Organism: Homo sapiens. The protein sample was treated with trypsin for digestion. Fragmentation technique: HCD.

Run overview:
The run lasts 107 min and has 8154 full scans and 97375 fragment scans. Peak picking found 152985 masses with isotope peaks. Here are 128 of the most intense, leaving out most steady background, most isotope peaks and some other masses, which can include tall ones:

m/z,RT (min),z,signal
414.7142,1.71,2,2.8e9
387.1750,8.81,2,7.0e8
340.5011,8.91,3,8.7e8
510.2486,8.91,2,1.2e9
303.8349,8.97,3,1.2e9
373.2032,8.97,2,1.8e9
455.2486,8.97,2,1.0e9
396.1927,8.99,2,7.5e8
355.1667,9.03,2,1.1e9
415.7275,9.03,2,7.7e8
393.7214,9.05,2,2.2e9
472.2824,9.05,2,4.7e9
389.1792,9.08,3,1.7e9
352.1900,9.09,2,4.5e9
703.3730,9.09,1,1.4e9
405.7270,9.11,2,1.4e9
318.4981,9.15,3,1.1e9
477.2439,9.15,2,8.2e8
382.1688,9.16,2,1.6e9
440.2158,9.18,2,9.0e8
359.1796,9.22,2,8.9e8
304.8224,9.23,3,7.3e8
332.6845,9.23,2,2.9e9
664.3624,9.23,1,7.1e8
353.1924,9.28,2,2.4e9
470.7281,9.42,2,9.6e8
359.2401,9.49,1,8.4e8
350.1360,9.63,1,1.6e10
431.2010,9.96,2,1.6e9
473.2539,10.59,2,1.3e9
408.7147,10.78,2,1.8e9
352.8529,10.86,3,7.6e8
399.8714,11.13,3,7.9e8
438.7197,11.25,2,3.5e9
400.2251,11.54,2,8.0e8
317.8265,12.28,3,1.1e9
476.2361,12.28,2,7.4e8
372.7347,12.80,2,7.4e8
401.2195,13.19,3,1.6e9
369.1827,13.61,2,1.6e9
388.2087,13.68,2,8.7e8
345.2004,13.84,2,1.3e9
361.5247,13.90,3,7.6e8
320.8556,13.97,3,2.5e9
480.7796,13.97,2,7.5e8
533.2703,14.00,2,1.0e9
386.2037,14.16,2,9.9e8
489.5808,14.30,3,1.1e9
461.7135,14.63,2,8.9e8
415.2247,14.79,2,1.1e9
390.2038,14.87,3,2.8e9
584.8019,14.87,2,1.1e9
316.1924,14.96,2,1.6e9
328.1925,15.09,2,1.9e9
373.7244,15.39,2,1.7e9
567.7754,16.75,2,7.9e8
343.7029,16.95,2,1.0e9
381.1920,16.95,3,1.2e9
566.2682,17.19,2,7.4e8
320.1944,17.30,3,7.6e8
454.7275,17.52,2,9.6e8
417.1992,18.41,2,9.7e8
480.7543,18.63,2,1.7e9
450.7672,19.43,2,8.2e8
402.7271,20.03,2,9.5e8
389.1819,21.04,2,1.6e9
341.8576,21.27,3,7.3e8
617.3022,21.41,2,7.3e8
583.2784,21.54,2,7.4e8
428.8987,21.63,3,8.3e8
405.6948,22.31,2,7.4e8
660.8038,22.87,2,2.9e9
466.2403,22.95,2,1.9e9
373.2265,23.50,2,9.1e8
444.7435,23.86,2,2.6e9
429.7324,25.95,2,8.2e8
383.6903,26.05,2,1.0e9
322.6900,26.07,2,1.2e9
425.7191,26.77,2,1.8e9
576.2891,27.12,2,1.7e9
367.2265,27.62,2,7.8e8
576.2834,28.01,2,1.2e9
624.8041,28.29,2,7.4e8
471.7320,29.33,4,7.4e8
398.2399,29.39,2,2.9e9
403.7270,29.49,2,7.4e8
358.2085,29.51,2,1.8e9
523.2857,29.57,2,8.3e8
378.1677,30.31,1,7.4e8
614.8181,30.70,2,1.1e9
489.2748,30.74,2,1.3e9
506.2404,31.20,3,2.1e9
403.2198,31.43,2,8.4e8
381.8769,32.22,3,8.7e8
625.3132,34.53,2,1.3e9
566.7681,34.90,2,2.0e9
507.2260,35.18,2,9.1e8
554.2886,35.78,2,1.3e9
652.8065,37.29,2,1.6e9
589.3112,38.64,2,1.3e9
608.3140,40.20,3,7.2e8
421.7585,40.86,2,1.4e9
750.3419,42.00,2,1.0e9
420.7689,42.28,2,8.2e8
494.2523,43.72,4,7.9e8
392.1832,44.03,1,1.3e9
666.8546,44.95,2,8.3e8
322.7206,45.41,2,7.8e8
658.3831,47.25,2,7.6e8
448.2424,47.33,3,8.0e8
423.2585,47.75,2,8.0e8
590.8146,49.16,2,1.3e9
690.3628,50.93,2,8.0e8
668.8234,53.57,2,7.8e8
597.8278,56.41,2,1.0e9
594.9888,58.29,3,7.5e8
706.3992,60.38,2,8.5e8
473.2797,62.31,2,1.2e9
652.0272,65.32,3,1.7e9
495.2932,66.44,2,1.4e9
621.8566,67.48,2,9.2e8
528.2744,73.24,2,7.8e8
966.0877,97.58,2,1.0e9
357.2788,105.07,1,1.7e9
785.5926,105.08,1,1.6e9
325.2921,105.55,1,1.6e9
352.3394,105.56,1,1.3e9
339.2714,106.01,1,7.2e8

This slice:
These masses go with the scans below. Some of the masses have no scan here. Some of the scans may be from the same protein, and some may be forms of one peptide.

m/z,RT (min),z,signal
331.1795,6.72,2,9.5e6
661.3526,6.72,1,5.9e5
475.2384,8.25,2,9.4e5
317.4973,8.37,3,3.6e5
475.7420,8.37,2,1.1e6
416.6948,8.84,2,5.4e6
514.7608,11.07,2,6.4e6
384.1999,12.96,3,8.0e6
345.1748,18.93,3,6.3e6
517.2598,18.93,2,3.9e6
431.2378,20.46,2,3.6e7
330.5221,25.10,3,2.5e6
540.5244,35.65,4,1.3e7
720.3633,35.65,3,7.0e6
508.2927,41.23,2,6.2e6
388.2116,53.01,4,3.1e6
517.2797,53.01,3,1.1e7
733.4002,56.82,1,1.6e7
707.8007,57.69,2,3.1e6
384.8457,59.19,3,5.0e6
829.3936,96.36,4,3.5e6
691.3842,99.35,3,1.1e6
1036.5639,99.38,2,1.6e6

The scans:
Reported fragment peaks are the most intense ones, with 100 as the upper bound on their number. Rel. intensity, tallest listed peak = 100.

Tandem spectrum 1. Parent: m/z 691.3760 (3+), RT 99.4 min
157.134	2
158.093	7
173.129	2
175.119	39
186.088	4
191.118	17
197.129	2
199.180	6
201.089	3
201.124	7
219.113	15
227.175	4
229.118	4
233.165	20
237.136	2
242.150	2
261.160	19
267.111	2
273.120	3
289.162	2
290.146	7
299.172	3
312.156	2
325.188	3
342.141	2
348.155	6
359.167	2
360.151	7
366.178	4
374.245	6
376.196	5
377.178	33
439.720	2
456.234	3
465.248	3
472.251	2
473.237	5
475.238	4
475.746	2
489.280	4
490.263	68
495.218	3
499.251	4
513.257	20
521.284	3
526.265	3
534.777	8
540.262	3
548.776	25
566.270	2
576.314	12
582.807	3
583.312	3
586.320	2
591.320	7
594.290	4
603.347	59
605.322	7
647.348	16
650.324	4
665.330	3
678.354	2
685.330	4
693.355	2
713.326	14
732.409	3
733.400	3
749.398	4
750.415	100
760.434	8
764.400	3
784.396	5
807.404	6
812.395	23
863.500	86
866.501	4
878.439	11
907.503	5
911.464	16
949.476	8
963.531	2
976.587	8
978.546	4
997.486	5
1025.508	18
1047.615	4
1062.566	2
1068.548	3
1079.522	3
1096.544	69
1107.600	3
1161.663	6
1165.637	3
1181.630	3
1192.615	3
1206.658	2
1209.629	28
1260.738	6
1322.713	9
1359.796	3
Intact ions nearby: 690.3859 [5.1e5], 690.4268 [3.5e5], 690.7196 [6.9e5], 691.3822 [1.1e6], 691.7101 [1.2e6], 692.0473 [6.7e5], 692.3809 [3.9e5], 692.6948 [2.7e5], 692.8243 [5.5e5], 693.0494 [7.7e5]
Ions assigned: 175.119: y1, 290.146: y2, 377.178: y3, 490.263: y4, 603.347: y5, 750.415: y6, 863.500: y7, 976.587: y8, 1047.615: y9, 1161.663: y10, 1260.738: y11, 1359.796: y12, 219.113: b2, 348.155: b3, 713.326: b6, 812.395: b7, 911.464: b8, 456.234: b8++, 1025.508: b9, 513.257: b9++, 1096.544: b10, 548.776: b10++, 1209.629: b11, 605.322: b11++, 1322.713: b12, 158.093: y1-NH3, 273.120: y2-NH3, 359.167: y3-H2O, 360.151: y3-NH3, 472.251: y4-H2O, 473.237: y4-NH3, 586.320: y5-NH3, 732.409: y6-H2O, 1079.522: b10-NH3, 540.262: b10-NH3++, 191.118: a2, 685.330: a6, 784.396: a7, 1068.548: a10, 1181.630: a11, 173.129: int LS-CO, 186.088: int NA, 199.180: int IL-CO, 201.089: int AE, 201.124: int LS, 227.175: int IL, 229.118: int EV, 233.165: int LF-CO, 237.136: int HV, 261.160: int LF, 267.111: int EH, 299.172: int NAI, 366.178: int VEH, 374.245: int ILF, 465.248: int VEHV, 495.218: int EVEH
Likeliest peptide: FAEVEHVVNAILFLLSDR
Conf.: 99%
From: L-xylulose reductase (DCXR, Q7Z4W1)

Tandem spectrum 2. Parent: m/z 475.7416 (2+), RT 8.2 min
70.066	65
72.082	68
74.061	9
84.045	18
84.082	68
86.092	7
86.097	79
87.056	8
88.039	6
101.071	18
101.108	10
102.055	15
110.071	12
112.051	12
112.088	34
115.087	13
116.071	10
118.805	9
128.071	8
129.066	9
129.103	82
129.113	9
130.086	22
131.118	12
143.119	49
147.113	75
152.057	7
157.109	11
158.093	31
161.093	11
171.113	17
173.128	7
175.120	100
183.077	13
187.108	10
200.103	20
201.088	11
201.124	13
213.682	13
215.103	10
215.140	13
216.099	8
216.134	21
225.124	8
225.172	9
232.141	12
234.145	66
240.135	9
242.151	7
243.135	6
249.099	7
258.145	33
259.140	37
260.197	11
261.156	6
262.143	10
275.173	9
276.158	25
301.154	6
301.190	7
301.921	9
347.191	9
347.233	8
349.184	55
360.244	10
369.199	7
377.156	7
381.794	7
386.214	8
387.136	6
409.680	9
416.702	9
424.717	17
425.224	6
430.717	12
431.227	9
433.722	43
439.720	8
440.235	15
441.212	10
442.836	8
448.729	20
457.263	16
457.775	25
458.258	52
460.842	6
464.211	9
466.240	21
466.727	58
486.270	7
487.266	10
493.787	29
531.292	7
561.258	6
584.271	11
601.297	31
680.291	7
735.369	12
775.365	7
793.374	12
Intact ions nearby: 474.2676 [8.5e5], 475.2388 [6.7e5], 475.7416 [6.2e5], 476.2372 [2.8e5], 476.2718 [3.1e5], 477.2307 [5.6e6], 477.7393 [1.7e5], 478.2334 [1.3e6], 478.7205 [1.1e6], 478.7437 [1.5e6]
Ions assigned: 175.120: y1, 349.184: y3, 464.211: y4, 680.291: y6, 793.374: y7, 486.270: b4, 601.297: b5, 301.154: b5++, 775.365: b7, 157.109: y1-H2O, 158.093: y1-NH3, 584.271: b5-NH3, 129.113: a1, 466.240: precursor-H2O++, 466.727: precursor-NH3++, 84.045: E-H2O immonium, 86.097: L/I immonium, 88.039: D immonium, 102.055: E immonium, 112.088: R-NH3 immonium
Likeliest peptide: RLSEDSSR at M+1
Conf.: 95%
From: Protein Mis18-alpha (MIS18A, Q9NYP9)

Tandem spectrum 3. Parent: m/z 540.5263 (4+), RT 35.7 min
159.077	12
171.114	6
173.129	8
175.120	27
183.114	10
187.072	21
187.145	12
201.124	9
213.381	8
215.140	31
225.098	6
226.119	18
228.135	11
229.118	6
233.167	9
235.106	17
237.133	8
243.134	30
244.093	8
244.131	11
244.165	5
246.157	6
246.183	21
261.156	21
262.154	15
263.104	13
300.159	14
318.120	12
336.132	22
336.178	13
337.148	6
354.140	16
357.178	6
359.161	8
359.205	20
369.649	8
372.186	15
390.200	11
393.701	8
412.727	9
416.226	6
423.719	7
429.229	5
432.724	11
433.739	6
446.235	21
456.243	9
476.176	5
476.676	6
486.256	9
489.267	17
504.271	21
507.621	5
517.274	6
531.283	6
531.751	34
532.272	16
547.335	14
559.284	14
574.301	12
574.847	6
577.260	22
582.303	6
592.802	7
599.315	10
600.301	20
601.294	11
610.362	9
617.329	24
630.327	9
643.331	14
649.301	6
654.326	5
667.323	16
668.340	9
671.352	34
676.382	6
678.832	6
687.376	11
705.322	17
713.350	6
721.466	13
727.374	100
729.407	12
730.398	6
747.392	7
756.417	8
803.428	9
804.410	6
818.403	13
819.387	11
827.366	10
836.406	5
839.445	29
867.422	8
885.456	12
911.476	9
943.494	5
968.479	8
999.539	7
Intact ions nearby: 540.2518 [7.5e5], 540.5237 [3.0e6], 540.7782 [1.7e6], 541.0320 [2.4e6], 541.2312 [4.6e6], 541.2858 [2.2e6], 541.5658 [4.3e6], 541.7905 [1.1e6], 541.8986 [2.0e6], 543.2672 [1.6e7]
Ions assigned: 261.156: y2, 390.200: y3, 489.267: y4, 617.329: y5, 803.428: y7, 243.134: b2, 393.701: b7++, 885.456: b8, 592.802: b11++, 678.832: b13++, 244.131: y2-NH3, 372.186: y3-H2O, 599.315: y5-H2O, 600.301: y5-NH3, 300.159: y5-H2O++, 713.350: b14-H2O++, 215.140: a2
Likeliest peptide: IEPHHTAVLGEGDSVQVENK
Conf.: 90%
From: Pirin (PIR, O00625)

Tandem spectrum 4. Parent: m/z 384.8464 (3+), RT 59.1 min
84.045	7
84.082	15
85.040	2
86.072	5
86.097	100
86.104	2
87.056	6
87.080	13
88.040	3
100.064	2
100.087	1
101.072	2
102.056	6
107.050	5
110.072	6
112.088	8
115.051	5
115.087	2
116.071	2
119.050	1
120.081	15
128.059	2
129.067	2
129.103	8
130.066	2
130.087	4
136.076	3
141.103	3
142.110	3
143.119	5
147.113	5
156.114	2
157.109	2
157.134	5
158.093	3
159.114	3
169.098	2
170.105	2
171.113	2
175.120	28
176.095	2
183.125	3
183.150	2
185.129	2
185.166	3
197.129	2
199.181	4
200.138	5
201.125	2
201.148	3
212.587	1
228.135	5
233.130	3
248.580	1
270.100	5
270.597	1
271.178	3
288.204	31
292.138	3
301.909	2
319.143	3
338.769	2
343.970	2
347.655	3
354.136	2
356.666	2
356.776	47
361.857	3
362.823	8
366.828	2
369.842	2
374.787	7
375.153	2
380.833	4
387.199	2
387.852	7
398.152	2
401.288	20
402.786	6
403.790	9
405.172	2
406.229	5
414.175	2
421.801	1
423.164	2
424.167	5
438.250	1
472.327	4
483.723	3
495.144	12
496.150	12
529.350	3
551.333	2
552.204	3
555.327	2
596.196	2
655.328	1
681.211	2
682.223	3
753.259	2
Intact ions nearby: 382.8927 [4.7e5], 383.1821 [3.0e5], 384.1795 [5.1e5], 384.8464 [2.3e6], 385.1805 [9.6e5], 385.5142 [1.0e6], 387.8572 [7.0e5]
Ions assigned: no ion series assigned
Likeliest peptide: no confident match

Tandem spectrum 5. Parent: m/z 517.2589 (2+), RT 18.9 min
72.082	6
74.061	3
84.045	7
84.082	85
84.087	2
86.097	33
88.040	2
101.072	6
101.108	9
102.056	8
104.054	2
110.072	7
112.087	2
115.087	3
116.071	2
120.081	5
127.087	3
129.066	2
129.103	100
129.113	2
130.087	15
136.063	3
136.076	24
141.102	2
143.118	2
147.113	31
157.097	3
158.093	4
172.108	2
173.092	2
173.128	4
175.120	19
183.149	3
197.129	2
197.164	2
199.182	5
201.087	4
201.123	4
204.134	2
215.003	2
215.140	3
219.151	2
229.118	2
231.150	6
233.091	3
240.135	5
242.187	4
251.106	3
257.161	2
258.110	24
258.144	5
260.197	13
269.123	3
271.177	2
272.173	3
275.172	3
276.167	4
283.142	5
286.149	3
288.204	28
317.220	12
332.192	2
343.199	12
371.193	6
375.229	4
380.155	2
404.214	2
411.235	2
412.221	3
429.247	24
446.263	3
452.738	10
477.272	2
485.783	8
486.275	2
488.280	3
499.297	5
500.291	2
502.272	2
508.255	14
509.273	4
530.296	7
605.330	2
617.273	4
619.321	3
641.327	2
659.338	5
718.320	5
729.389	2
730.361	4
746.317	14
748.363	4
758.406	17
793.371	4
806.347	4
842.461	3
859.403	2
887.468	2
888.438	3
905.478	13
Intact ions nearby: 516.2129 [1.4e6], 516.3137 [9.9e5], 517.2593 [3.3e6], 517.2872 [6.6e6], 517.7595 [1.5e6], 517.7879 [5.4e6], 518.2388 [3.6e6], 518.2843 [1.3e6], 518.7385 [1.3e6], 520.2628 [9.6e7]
Ions assigned: 175.120: y1, 288.204: y2, 488.280: y4, 619.321: y5, 748.363: y6, 452.738: y7++, 286.149: b2, 617.273: b5, 746.317: b6, 859.403: b7, 158.093: y1-NH3, 271.177: y2-NH3, 730.361: y6-H2O, 269.123: b2-NH3, 102.056: a1, 718.320: a6, 508.255: precursor-H2O++, 84.045: E-H2O immonium, 86.097: L/I immonium, 104.054: M immonium, 112.087: R-NH3 immonium, 129.113: R immonium
Likeliest peptide: EREMAEIR
Conf.: 99%
From: Lamin-B1 (LMNB1, P20700)
Likely interfering peptide: KFVETPGQK (2+), giving 147.113: y1, 275.172: y2, 332.192: y3, 429.247: y4, 530.296: y5, 605.330: b5, 659.338: y6, 758.406: y7, 887.468: b8, 905.478: y8

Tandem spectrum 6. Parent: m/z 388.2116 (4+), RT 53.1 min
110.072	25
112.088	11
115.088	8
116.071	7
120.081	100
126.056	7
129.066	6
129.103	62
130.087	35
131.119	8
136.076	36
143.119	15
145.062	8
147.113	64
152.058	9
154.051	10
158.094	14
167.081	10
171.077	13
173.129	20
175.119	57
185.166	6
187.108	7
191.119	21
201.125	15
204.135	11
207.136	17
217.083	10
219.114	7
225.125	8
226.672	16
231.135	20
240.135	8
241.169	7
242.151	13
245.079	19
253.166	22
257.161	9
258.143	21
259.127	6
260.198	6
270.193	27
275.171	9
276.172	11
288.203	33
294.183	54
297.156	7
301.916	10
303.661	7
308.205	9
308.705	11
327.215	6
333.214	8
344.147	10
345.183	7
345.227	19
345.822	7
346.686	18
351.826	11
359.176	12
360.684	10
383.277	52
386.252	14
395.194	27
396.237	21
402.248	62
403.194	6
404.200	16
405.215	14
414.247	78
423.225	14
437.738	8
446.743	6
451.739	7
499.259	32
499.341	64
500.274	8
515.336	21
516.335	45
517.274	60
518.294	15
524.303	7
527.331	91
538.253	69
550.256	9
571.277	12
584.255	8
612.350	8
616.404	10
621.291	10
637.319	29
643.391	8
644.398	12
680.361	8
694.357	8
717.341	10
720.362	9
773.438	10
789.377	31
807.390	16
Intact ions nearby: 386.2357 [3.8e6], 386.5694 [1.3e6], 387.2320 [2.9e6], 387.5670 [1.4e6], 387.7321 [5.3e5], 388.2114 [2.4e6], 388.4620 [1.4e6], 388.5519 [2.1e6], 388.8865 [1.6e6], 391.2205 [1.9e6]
Ions assigned: 175.119: y1, 288.203: y2, 345.227: y3, 402.248: y4, 517.274: y5, 219.114: b2, 550.256: b5, 621.291: b6, 720.362: b7, 360.684: b7++, 807.390: b8, 404.200: b8++, 158.094: y1-NH3, 499.259: y5-H2O, 612.350: y6-H2O, 789.377: b8-H2O, 395.194: b8-H2O++, 451.739: b9-H2O++, 191.119: a2, 240.135: int AVS-H2O, 258.143: int AVS, 110.072: H immonium, 112.088: R-NH3 immonium, 120.081: F immonium
Likeliest peptide: AFGHHAVSLLDGGLR
Conf.: 99%
From: 3-mercaptopyruvate sulfurtransferase (MPST, P25325)
Likely interfering peptide: RLGSLVDEFK (3+), giving 147.113: y1, 270.193: b2, 294.183: y2, 327.215: b3, 414.247: b4, 423.225: y3, 527.331: b5, 538.253: y4, 637.319: y5

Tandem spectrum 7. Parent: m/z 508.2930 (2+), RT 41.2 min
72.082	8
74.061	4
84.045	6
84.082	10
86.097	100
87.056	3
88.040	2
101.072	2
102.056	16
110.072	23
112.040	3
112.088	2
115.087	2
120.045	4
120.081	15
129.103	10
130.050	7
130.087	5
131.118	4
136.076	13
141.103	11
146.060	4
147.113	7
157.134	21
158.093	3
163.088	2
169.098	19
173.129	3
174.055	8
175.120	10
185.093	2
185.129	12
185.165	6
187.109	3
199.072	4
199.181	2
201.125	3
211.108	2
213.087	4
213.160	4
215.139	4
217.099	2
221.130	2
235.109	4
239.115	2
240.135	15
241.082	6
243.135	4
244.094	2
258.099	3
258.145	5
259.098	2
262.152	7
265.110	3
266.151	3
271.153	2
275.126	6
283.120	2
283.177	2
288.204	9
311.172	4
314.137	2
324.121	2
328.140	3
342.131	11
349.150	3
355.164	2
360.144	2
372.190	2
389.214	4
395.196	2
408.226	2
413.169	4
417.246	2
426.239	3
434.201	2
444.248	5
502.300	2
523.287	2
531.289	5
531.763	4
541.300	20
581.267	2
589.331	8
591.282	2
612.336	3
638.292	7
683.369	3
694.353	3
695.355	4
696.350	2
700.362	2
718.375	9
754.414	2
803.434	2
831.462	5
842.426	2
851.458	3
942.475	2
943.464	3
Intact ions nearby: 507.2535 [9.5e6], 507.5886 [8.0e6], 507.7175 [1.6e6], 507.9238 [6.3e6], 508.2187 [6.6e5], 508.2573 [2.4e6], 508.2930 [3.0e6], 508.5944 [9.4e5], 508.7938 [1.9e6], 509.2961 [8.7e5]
Ions assigned: 147.113: y1, 389.214: y3, 502.300: y4, 589.331: y5, 718.375: y6, 831.462: y7, 185.129: b2, 129.103: y1-H2O, 130.087: y1-NH3, 258.145: y2-NH3, 372.190: y3-NH3, 700.362: y6-H2O, 851.458: b8-H2O, 157.134: a2, 84.045: E-H2O immonium, 84.082: K-NH3 immonium, 86.097: L/I immonium, 87.056: N immonium, 101.072: Q immonium, 102.056: E immonium
Likeliest peptide: ALIESLNQK
Conf.: 95%
From: DnaJ homolog subfamily B member 12 (DNAJB12, Q9NXW2)

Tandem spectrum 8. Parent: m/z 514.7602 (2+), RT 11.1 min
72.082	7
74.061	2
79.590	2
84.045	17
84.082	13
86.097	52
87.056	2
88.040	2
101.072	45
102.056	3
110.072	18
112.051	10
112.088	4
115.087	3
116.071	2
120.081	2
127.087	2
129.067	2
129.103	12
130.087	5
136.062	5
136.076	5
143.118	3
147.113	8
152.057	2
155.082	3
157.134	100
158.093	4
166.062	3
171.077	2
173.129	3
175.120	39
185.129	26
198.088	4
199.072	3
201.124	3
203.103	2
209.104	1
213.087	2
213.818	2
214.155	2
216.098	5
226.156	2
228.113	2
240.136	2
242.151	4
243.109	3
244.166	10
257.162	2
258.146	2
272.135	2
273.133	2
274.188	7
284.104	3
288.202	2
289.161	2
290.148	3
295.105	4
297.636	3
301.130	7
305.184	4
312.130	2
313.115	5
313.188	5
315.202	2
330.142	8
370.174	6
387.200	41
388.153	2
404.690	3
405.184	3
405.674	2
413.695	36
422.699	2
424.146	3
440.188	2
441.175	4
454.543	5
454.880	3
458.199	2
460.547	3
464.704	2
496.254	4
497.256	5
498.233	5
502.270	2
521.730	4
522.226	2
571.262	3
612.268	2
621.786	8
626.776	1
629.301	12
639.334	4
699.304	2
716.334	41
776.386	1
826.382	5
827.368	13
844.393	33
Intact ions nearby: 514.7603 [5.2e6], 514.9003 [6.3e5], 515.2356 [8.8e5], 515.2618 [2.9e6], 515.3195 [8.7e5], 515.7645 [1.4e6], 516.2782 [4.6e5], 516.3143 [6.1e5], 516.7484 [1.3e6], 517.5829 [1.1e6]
Ions assigned: 175.120: y1, 290.148: y2, 387.200: y3, 629.301: y5, 716.334: y6, 844.393: y7, 422.699: y7++, 185.129: b2, 313.188: b3, 158.093: y1-NH3, 272.135: y2-H2O, 370.174: y3-NH3, 498.233: y4-NH3, 699.304: y6-NH3, 826.382: y7-H2O, 827.368: y7-NH3, 413.695: y7-H2O++, 496.254: b5-H2O, 157.134: a2, 198.088: int QS-H2O, 213.087: int PD, 214.155: int IQ-CO, 216.098: int QS, 242.151: int IQ, 243.109: int NQ, 312.130: int QSN-H2O, 330.142: int QSN, 458.199: int QSNQ, 84.045: Q-NH3 immonium, 86.097: L/I immonium, 87.056: N immonium, 88.040: D immonium, 101.072: Q immonium, 112.088: R-NH3 immonium
Likeliest peptide: AIQSNQPDR
Conf.: 99%
From: DnaJ homolog subfamily B member 12 (DNAJB12, Q9NXW2)

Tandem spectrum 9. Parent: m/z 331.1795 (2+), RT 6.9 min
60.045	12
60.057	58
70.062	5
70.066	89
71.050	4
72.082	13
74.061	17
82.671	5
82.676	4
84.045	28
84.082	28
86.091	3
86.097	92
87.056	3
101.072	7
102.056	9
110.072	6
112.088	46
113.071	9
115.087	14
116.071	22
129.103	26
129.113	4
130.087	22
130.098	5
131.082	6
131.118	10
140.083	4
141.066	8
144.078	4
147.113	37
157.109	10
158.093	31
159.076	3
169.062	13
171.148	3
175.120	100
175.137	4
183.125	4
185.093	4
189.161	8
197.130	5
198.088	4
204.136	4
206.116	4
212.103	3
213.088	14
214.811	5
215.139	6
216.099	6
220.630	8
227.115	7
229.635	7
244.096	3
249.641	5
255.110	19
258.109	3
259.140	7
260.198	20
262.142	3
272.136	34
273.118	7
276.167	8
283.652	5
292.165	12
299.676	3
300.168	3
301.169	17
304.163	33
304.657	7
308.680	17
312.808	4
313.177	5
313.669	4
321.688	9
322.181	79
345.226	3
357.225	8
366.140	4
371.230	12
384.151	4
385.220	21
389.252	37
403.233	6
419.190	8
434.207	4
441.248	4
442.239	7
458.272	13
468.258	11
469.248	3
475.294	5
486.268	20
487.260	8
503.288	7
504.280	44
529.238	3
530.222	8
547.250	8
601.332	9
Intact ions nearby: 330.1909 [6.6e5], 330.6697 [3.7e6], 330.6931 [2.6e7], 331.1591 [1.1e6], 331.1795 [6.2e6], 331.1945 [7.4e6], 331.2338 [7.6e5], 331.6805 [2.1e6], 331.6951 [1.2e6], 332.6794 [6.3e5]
Ions assigned: 147.113: y1, 260.198: y2, 503.288: y5, 159.076: b2, 216.099: b3, 273.118: b4, 129.103: y1-H2O, 130.087: y1-NH3, 371.230: y3-H2O, 141.066: b2-H2O, 198.088: b3-H2O, 255.110: b4-H2O, 384.151: b5-H2O, 131.082: a2, 60.045: S immonium, 84.045: E-H2O immonium, 84.082: K-NH3 immonium, 86.097: L/I immonium, 102.056: E immonium
Likeliest peptide: ASGGEIK
Conf.: 85%
Next best: anything else, 15%
From: LIM domain and actin-binding protein 1 (LIMA1, Q9UHB6)

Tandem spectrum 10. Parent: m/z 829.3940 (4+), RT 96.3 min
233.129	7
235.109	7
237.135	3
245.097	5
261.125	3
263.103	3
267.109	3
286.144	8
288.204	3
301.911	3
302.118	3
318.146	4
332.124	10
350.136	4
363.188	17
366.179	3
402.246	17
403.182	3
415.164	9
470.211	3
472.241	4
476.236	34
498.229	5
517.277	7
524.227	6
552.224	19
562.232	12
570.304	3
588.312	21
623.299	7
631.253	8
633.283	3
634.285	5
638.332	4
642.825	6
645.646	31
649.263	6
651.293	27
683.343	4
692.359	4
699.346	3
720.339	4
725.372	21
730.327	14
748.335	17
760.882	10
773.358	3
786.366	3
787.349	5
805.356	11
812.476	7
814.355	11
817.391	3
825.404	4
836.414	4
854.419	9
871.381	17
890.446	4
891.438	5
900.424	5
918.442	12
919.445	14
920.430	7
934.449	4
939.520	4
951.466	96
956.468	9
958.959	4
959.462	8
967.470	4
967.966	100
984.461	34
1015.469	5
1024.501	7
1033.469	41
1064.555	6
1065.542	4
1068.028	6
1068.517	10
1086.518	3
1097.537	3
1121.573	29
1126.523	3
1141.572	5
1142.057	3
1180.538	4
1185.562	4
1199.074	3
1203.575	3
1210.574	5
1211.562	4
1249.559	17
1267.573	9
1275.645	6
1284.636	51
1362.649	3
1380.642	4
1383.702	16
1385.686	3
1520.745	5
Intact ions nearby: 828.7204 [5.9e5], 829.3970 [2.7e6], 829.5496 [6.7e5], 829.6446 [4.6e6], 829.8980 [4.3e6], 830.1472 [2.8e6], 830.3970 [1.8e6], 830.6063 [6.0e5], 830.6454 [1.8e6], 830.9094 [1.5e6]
Ions assigned: 288.204: y2, 402.246: y3, 517.277: y4, 588.312: y5, 725.372: y6, 363.188: y6++, 854.419: y7, 951.466: y8, 476.236: y8++, 1064.555: y9, 1121.573: y10, 1284.636: y11, 642.825: y11++, 1383.702: y12, 692.359: y12++, 1520.745: y13, 760.882: y13++, 825.404: y14++, 919.445: y16++, 967.966: y17++, 645.646: y17+++, 1024.501: y18++, 683.343: y18+++, 1068.028: y19++, 1141.572: y20++, 1199.074: y21++, 967.470: y26+++, 261.125: b2, 318.146: b3, 562.232: b5, 649.263: b6, 748.335: b7, 805.356: b8, 918.442: b9, 1033.469: b10, 1180.538: b11, 1267.573: b12, 1380.642: b13, 570.304: y5-H2O, 286.144: y5-NH3++, 836.414: y7-H2O, 934.449: y8-NH3, 958.959: y17-H2O++, 959.462: y17-NH3++, 631.253: b6-H2O, 730.327: b7-H2O, 787.349: b8-H2O, 900.424: b9-H2O, 1015.469: b10-H2O, 1203.575: b12-CH4SO, 1249.559: b12-H2O, 1362.649: b13-H2O, 233.129: a2, 720.339: a7, 890.446: a9, 235.109: int FS, 237.135: int HV, 245.097: int PM[+15.9949], 263.103: int DF, 267.109: int EH, 302.118: int GPM[+15.9949], 332.124: int DFS-H2O, 350.136: int DFS, 366.179: int EHV, 415.164: int PGME, 552.224: int PGMEH, 651.293: int PGMEHV
Likeliest peptide: PYGPM[+15.9949]SVGLDFSLPGMEHVYGIPEHADNLR
Conf.: 98%
From: Neutral alpha-glucosidase AB (GANAB, Q14697)

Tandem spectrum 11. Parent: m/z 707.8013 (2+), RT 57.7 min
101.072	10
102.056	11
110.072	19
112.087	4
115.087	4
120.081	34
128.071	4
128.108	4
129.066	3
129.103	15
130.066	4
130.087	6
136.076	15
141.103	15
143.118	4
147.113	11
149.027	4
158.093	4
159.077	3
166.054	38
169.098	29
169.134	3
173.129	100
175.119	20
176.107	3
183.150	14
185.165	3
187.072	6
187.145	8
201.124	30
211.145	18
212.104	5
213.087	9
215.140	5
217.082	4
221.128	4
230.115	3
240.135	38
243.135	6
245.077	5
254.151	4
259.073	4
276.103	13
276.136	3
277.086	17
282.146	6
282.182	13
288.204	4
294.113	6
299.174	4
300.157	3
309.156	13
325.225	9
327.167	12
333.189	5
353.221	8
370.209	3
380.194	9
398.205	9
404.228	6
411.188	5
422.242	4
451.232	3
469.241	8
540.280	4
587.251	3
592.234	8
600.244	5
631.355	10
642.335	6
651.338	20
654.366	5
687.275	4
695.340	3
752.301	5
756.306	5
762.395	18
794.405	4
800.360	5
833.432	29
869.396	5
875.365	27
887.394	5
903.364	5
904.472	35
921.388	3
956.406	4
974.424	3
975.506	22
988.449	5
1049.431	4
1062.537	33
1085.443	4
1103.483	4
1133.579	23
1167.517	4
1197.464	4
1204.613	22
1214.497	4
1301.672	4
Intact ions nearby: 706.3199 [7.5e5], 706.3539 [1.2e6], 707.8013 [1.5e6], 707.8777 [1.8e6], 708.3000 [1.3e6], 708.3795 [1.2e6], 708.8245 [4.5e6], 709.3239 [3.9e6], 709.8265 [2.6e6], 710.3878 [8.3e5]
Ions assigned: 166.054: y1, 294.113: y2, 752.301: y6, 1085.443: y9, 201.124: b2, 800.360: b7, 887.394: b8, 974.424: b9, 230.115: y2-CH4SO, 276.103: y2-H2O, 277.086: y2-NH3, 1197.464: y10-NH3, 956.406: b9-H2O, 1103.483: b10-H2O, 173.129: a2, 101.072: Q immonium, 102.056: E immonium, 110.072: H immonium, 120.081: F immonium
Likeliest peptide: SIEDFAHSSFQM[+15.9949]
Conf.: 95%
From: Isocitrate dehydrogenase [NADP] cytoplasmic (IDH1, O75874)

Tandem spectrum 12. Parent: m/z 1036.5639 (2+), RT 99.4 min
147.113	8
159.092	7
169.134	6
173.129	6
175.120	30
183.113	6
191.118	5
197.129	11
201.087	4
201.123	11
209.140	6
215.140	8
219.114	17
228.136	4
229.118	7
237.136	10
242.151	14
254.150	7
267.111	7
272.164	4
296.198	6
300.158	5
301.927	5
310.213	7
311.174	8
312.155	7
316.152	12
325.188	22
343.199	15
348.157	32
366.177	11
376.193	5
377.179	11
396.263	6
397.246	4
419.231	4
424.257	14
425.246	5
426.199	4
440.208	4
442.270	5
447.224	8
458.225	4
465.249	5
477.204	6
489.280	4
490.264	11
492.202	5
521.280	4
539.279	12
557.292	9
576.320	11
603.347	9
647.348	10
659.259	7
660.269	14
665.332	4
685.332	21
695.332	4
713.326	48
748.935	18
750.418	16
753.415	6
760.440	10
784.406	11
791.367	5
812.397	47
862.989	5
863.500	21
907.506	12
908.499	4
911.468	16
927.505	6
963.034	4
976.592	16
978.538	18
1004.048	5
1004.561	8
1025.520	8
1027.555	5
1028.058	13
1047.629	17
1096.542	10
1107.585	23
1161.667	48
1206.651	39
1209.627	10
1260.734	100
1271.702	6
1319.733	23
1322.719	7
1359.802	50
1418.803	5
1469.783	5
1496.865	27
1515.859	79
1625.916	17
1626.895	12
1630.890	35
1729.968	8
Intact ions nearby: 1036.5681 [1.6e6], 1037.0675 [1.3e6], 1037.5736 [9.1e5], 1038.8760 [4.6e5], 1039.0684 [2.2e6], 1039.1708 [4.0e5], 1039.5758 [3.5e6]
Same neutral mass as scan 1, at another charge and at about the same time. Shared peaks include scan 1's y5, y6, y7, y8, y9, y10, y11 and y12.
Ions assigned: 175.120: y1, 377.179: y3, 490.264: y4, 603.347: y5, 750.418: y6, 863.500: y7, 976.592: y8, 1047.629: y9, 1161.667: y10, 1260.734: y11, 1359.802: y12, 1496.865: y13, 748.935: y13++, 1625.916: y14, 862.989: y15++, 927.505: y16++, 963.034: y17++, 219.114: b2, 348.157: b3, 447.224: b4, 713.326: b6, 812.397: b7, 911.468: b8, 1025.520: b9, 1096.542: b10, 1209.627: b11, 1322.719: b12, 1469.783: b13, 191.118: a2, 419.231: a4, 685.332: a6, 784.406: a7, 1027.555: precursor-H2O++, 1028.058: precursor-NH3++, 173.129: int LS-CO, 183.113: int LS-H2O, 201.087: int AE, 201.123: int LS, 209.140: int HV-CO, 229.118: int EV, 237.136: int HV, 267.111: int EH, 300.158: int AEV, 316.152: int LSD, 366.177: int VEH, 465.249: int VEHV
Likeliest peptide: FAEVEHVVNAILFLLSDR
Conf.: 99%
From: L-xylulose reductase (DCXR, Q7Z4W1)

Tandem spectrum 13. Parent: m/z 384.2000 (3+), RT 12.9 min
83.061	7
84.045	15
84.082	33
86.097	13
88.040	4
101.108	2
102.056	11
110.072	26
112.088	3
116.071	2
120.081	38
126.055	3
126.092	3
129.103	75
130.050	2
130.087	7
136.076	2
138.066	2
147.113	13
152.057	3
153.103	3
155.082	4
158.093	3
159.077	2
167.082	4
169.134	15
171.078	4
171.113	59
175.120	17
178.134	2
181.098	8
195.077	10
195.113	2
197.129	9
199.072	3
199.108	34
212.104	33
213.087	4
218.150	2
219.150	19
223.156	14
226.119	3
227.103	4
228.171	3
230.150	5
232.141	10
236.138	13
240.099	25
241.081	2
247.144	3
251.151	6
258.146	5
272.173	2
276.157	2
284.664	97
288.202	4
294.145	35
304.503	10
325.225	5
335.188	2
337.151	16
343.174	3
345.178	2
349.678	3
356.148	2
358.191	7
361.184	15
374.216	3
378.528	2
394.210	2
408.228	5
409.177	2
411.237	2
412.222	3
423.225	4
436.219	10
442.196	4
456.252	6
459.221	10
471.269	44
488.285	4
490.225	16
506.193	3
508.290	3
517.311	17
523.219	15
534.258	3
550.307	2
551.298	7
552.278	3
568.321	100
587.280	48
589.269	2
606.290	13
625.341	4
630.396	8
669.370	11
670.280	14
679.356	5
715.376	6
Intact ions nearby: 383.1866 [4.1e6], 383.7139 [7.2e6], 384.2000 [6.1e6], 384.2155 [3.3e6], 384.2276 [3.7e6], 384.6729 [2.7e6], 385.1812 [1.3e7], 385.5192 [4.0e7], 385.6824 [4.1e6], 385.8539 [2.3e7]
Ions assigned: 175.120: y1, 232.141: y2, 361.184: y3, 181.098: y3++, 490.225: y4, 587.280: y5, 294.145: y5++, 715.376: y6, 358.191: y6++, 456.252: y8++, 304.503: y8+++, 240.099: b2, 337.151: b3, 436.219: b4, 158.093: y1-NH3, 343.174: y3-H2O, 349.678: y6-NH3++, 212.104: a2, 408.228: a4, 378.528: precursor-NH3+++, 325.225: int PVK, 356.148: int PEE, 84.045: E-H2O immonium, 84.082: K-NH3 immonium, 101.108: K immonium, 102.056: E immonium, 112.088: R-NH3 immonium
Likeliest peptide: QE[-18.0106]PVKPEEGR
Conf.: 85%
Next best: anything else, 15%
From: Transforming protein RhoA (RHOA, P61586)

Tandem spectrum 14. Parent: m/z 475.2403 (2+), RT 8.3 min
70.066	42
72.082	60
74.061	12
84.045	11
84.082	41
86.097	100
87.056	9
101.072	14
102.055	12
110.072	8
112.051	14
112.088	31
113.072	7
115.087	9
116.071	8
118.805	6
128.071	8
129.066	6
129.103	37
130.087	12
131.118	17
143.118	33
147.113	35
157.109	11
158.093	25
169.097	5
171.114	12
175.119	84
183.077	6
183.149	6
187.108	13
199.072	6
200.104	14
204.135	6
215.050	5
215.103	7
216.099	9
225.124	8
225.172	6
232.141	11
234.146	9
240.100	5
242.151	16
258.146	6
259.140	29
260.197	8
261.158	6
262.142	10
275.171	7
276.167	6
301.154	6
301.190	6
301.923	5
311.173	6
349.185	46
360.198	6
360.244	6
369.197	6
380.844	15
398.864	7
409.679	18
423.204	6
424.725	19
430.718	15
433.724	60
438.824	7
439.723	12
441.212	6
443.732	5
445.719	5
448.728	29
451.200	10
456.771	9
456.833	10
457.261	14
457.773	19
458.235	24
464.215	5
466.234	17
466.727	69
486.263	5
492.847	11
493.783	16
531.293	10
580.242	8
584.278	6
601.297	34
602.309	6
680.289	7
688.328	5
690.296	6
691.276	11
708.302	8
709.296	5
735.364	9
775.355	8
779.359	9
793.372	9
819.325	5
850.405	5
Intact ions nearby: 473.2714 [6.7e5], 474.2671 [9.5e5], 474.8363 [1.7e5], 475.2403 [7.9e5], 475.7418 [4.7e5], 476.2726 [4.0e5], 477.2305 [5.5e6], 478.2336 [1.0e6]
Ions assigned: 175.119: y1, 349.185: y3, 464.215: y4, 680.289: y6, 793.372: y7, 486.263: b4, 601.297: b5, 301.154: b5++, 688.328: b6, 775.355: b7, 157.109: y1-H2O, 158.093: y1-NH3, 584.278: b5-NH3, 466.234: precursor-H2O++, 466.727: precursor-NH3++, 84.045: E-H2O immonium, 86.097: L/I immonium, 102.055: E immonium, 112.088: R-NH3 immonium
Likeliest peptide: RLSEDSSR
Conf.: 99%
From: Protein Mis18-alpha (MIS18A, Q9NYP9)

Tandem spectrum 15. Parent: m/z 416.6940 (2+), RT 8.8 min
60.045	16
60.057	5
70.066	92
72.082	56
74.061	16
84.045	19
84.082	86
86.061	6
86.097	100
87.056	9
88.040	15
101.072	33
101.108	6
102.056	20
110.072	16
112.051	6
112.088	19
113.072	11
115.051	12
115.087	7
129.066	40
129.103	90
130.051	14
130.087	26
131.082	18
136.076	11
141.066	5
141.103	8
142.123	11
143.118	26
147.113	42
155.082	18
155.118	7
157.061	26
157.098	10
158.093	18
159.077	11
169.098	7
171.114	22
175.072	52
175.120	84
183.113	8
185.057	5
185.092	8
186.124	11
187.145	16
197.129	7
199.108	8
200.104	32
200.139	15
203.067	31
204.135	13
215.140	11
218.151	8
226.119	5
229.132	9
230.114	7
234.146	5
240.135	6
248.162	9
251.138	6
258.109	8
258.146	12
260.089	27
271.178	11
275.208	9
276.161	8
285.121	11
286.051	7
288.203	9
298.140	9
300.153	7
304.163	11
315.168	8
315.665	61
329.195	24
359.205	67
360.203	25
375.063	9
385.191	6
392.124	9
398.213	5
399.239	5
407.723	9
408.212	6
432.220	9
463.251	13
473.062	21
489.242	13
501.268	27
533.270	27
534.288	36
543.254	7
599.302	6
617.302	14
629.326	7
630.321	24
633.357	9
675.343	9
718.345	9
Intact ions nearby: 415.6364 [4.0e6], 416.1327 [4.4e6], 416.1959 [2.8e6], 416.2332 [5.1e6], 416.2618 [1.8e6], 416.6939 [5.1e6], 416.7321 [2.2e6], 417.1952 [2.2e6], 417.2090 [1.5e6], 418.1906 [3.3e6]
Ions assigned: 175.120: y1, 304.163: y2, 432.220: y3, 533.270: y4, 630.321: y5, 315.665: y5++, 203.067: b2, 158.093: y1-NH3, 185.057: b2-H2O, 88.040: a1, 175.072: a2, 60.045: S immonium, 70.066: P immonium, 74.061: T immonium, 84.045: E-H2O immonium, 101.072: Q immonium, 102.056: E immonium, 112.088: R-NH3 immonium
Likeliest peptide: DSPTQER
Conf.: 95%
From: Serine/threonine-protein phosphatase 2A 56 kDa regulatory subunit delta isoform (PPP2R5D, Q14738)

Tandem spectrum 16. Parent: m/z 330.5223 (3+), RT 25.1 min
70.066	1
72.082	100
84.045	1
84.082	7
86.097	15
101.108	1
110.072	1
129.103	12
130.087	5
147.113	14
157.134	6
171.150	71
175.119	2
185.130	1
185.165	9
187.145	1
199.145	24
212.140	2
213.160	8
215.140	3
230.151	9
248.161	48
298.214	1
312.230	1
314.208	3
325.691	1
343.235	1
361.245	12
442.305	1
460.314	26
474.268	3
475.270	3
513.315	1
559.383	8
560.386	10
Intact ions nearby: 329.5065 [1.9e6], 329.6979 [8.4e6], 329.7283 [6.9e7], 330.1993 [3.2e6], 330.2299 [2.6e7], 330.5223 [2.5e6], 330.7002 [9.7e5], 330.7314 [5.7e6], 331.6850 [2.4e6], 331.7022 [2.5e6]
Ions assigned: 175.119: y1, 513.315: y4, 325.691: y5++, 215.140: a2, 70.066: P immonium, 84.045: E-H2O immonium, 86.097: L/I immonium, 110.072: H immonium
Likeliest peptide: LEPHLQPR
Conf.: 90%
From: Interleukin-17 receptor A (IL17RA, Q96F46)

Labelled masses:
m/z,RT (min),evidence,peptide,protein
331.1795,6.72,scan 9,ASGGEIK,LIMA1
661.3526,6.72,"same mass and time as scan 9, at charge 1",ASGGEIK,LIMA1
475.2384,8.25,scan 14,RLSEDSSR,MIS18A
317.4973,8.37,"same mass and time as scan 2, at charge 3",RLSEDSSR at M+1,MIS18A
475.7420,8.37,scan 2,RLSEDSSR at M+1,MIS18A
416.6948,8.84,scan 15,DSPTQER,PPP2R5D
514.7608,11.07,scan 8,AIQSNQPDR,DNAJB12
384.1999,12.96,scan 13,QE[-18.0106]PVKPEEGR,RHOA
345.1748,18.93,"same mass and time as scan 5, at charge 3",EREMAEIR,LMNB1
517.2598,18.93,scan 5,EREMAEIR,LMNB1
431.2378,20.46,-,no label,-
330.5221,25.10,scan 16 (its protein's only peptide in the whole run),LEPHLQPR,IL17RA (rests on one peptide)
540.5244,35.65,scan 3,IEPHHTAVLGEGDSVQVENK,PIR
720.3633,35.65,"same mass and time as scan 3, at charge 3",IEPHHTAVLGEGDSVQVENK,PIR
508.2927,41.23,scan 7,ALIESLNQK,DNAJB12
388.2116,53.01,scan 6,AFGHHAVSLLDGGLR,MPST
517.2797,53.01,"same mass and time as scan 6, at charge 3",AFGHHAVSLLDGGLR,MPST
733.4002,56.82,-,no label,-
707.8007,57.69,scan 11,SIEDFAHSSFQM[+15.9949],IDH1
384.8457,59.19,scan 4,no label,-
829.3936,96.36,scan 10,PYGPM[+15.9949]SVGLDFSLPGMEHVYGIPEHADNLR,GANAB
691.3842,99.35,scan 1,FAEVEHVVNAILFLLSDR,DCXR
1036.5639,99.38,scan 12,FAEVEHVVNAILFLLSDR,DCXR

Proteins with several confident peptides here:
- Scans 7 and 8: 2 peptides of DnaJ homolog subfamily B member 12 (DNAJB12, Q9NXW2). These scans cover residues 18-26 and 45-53 of its 375 residues.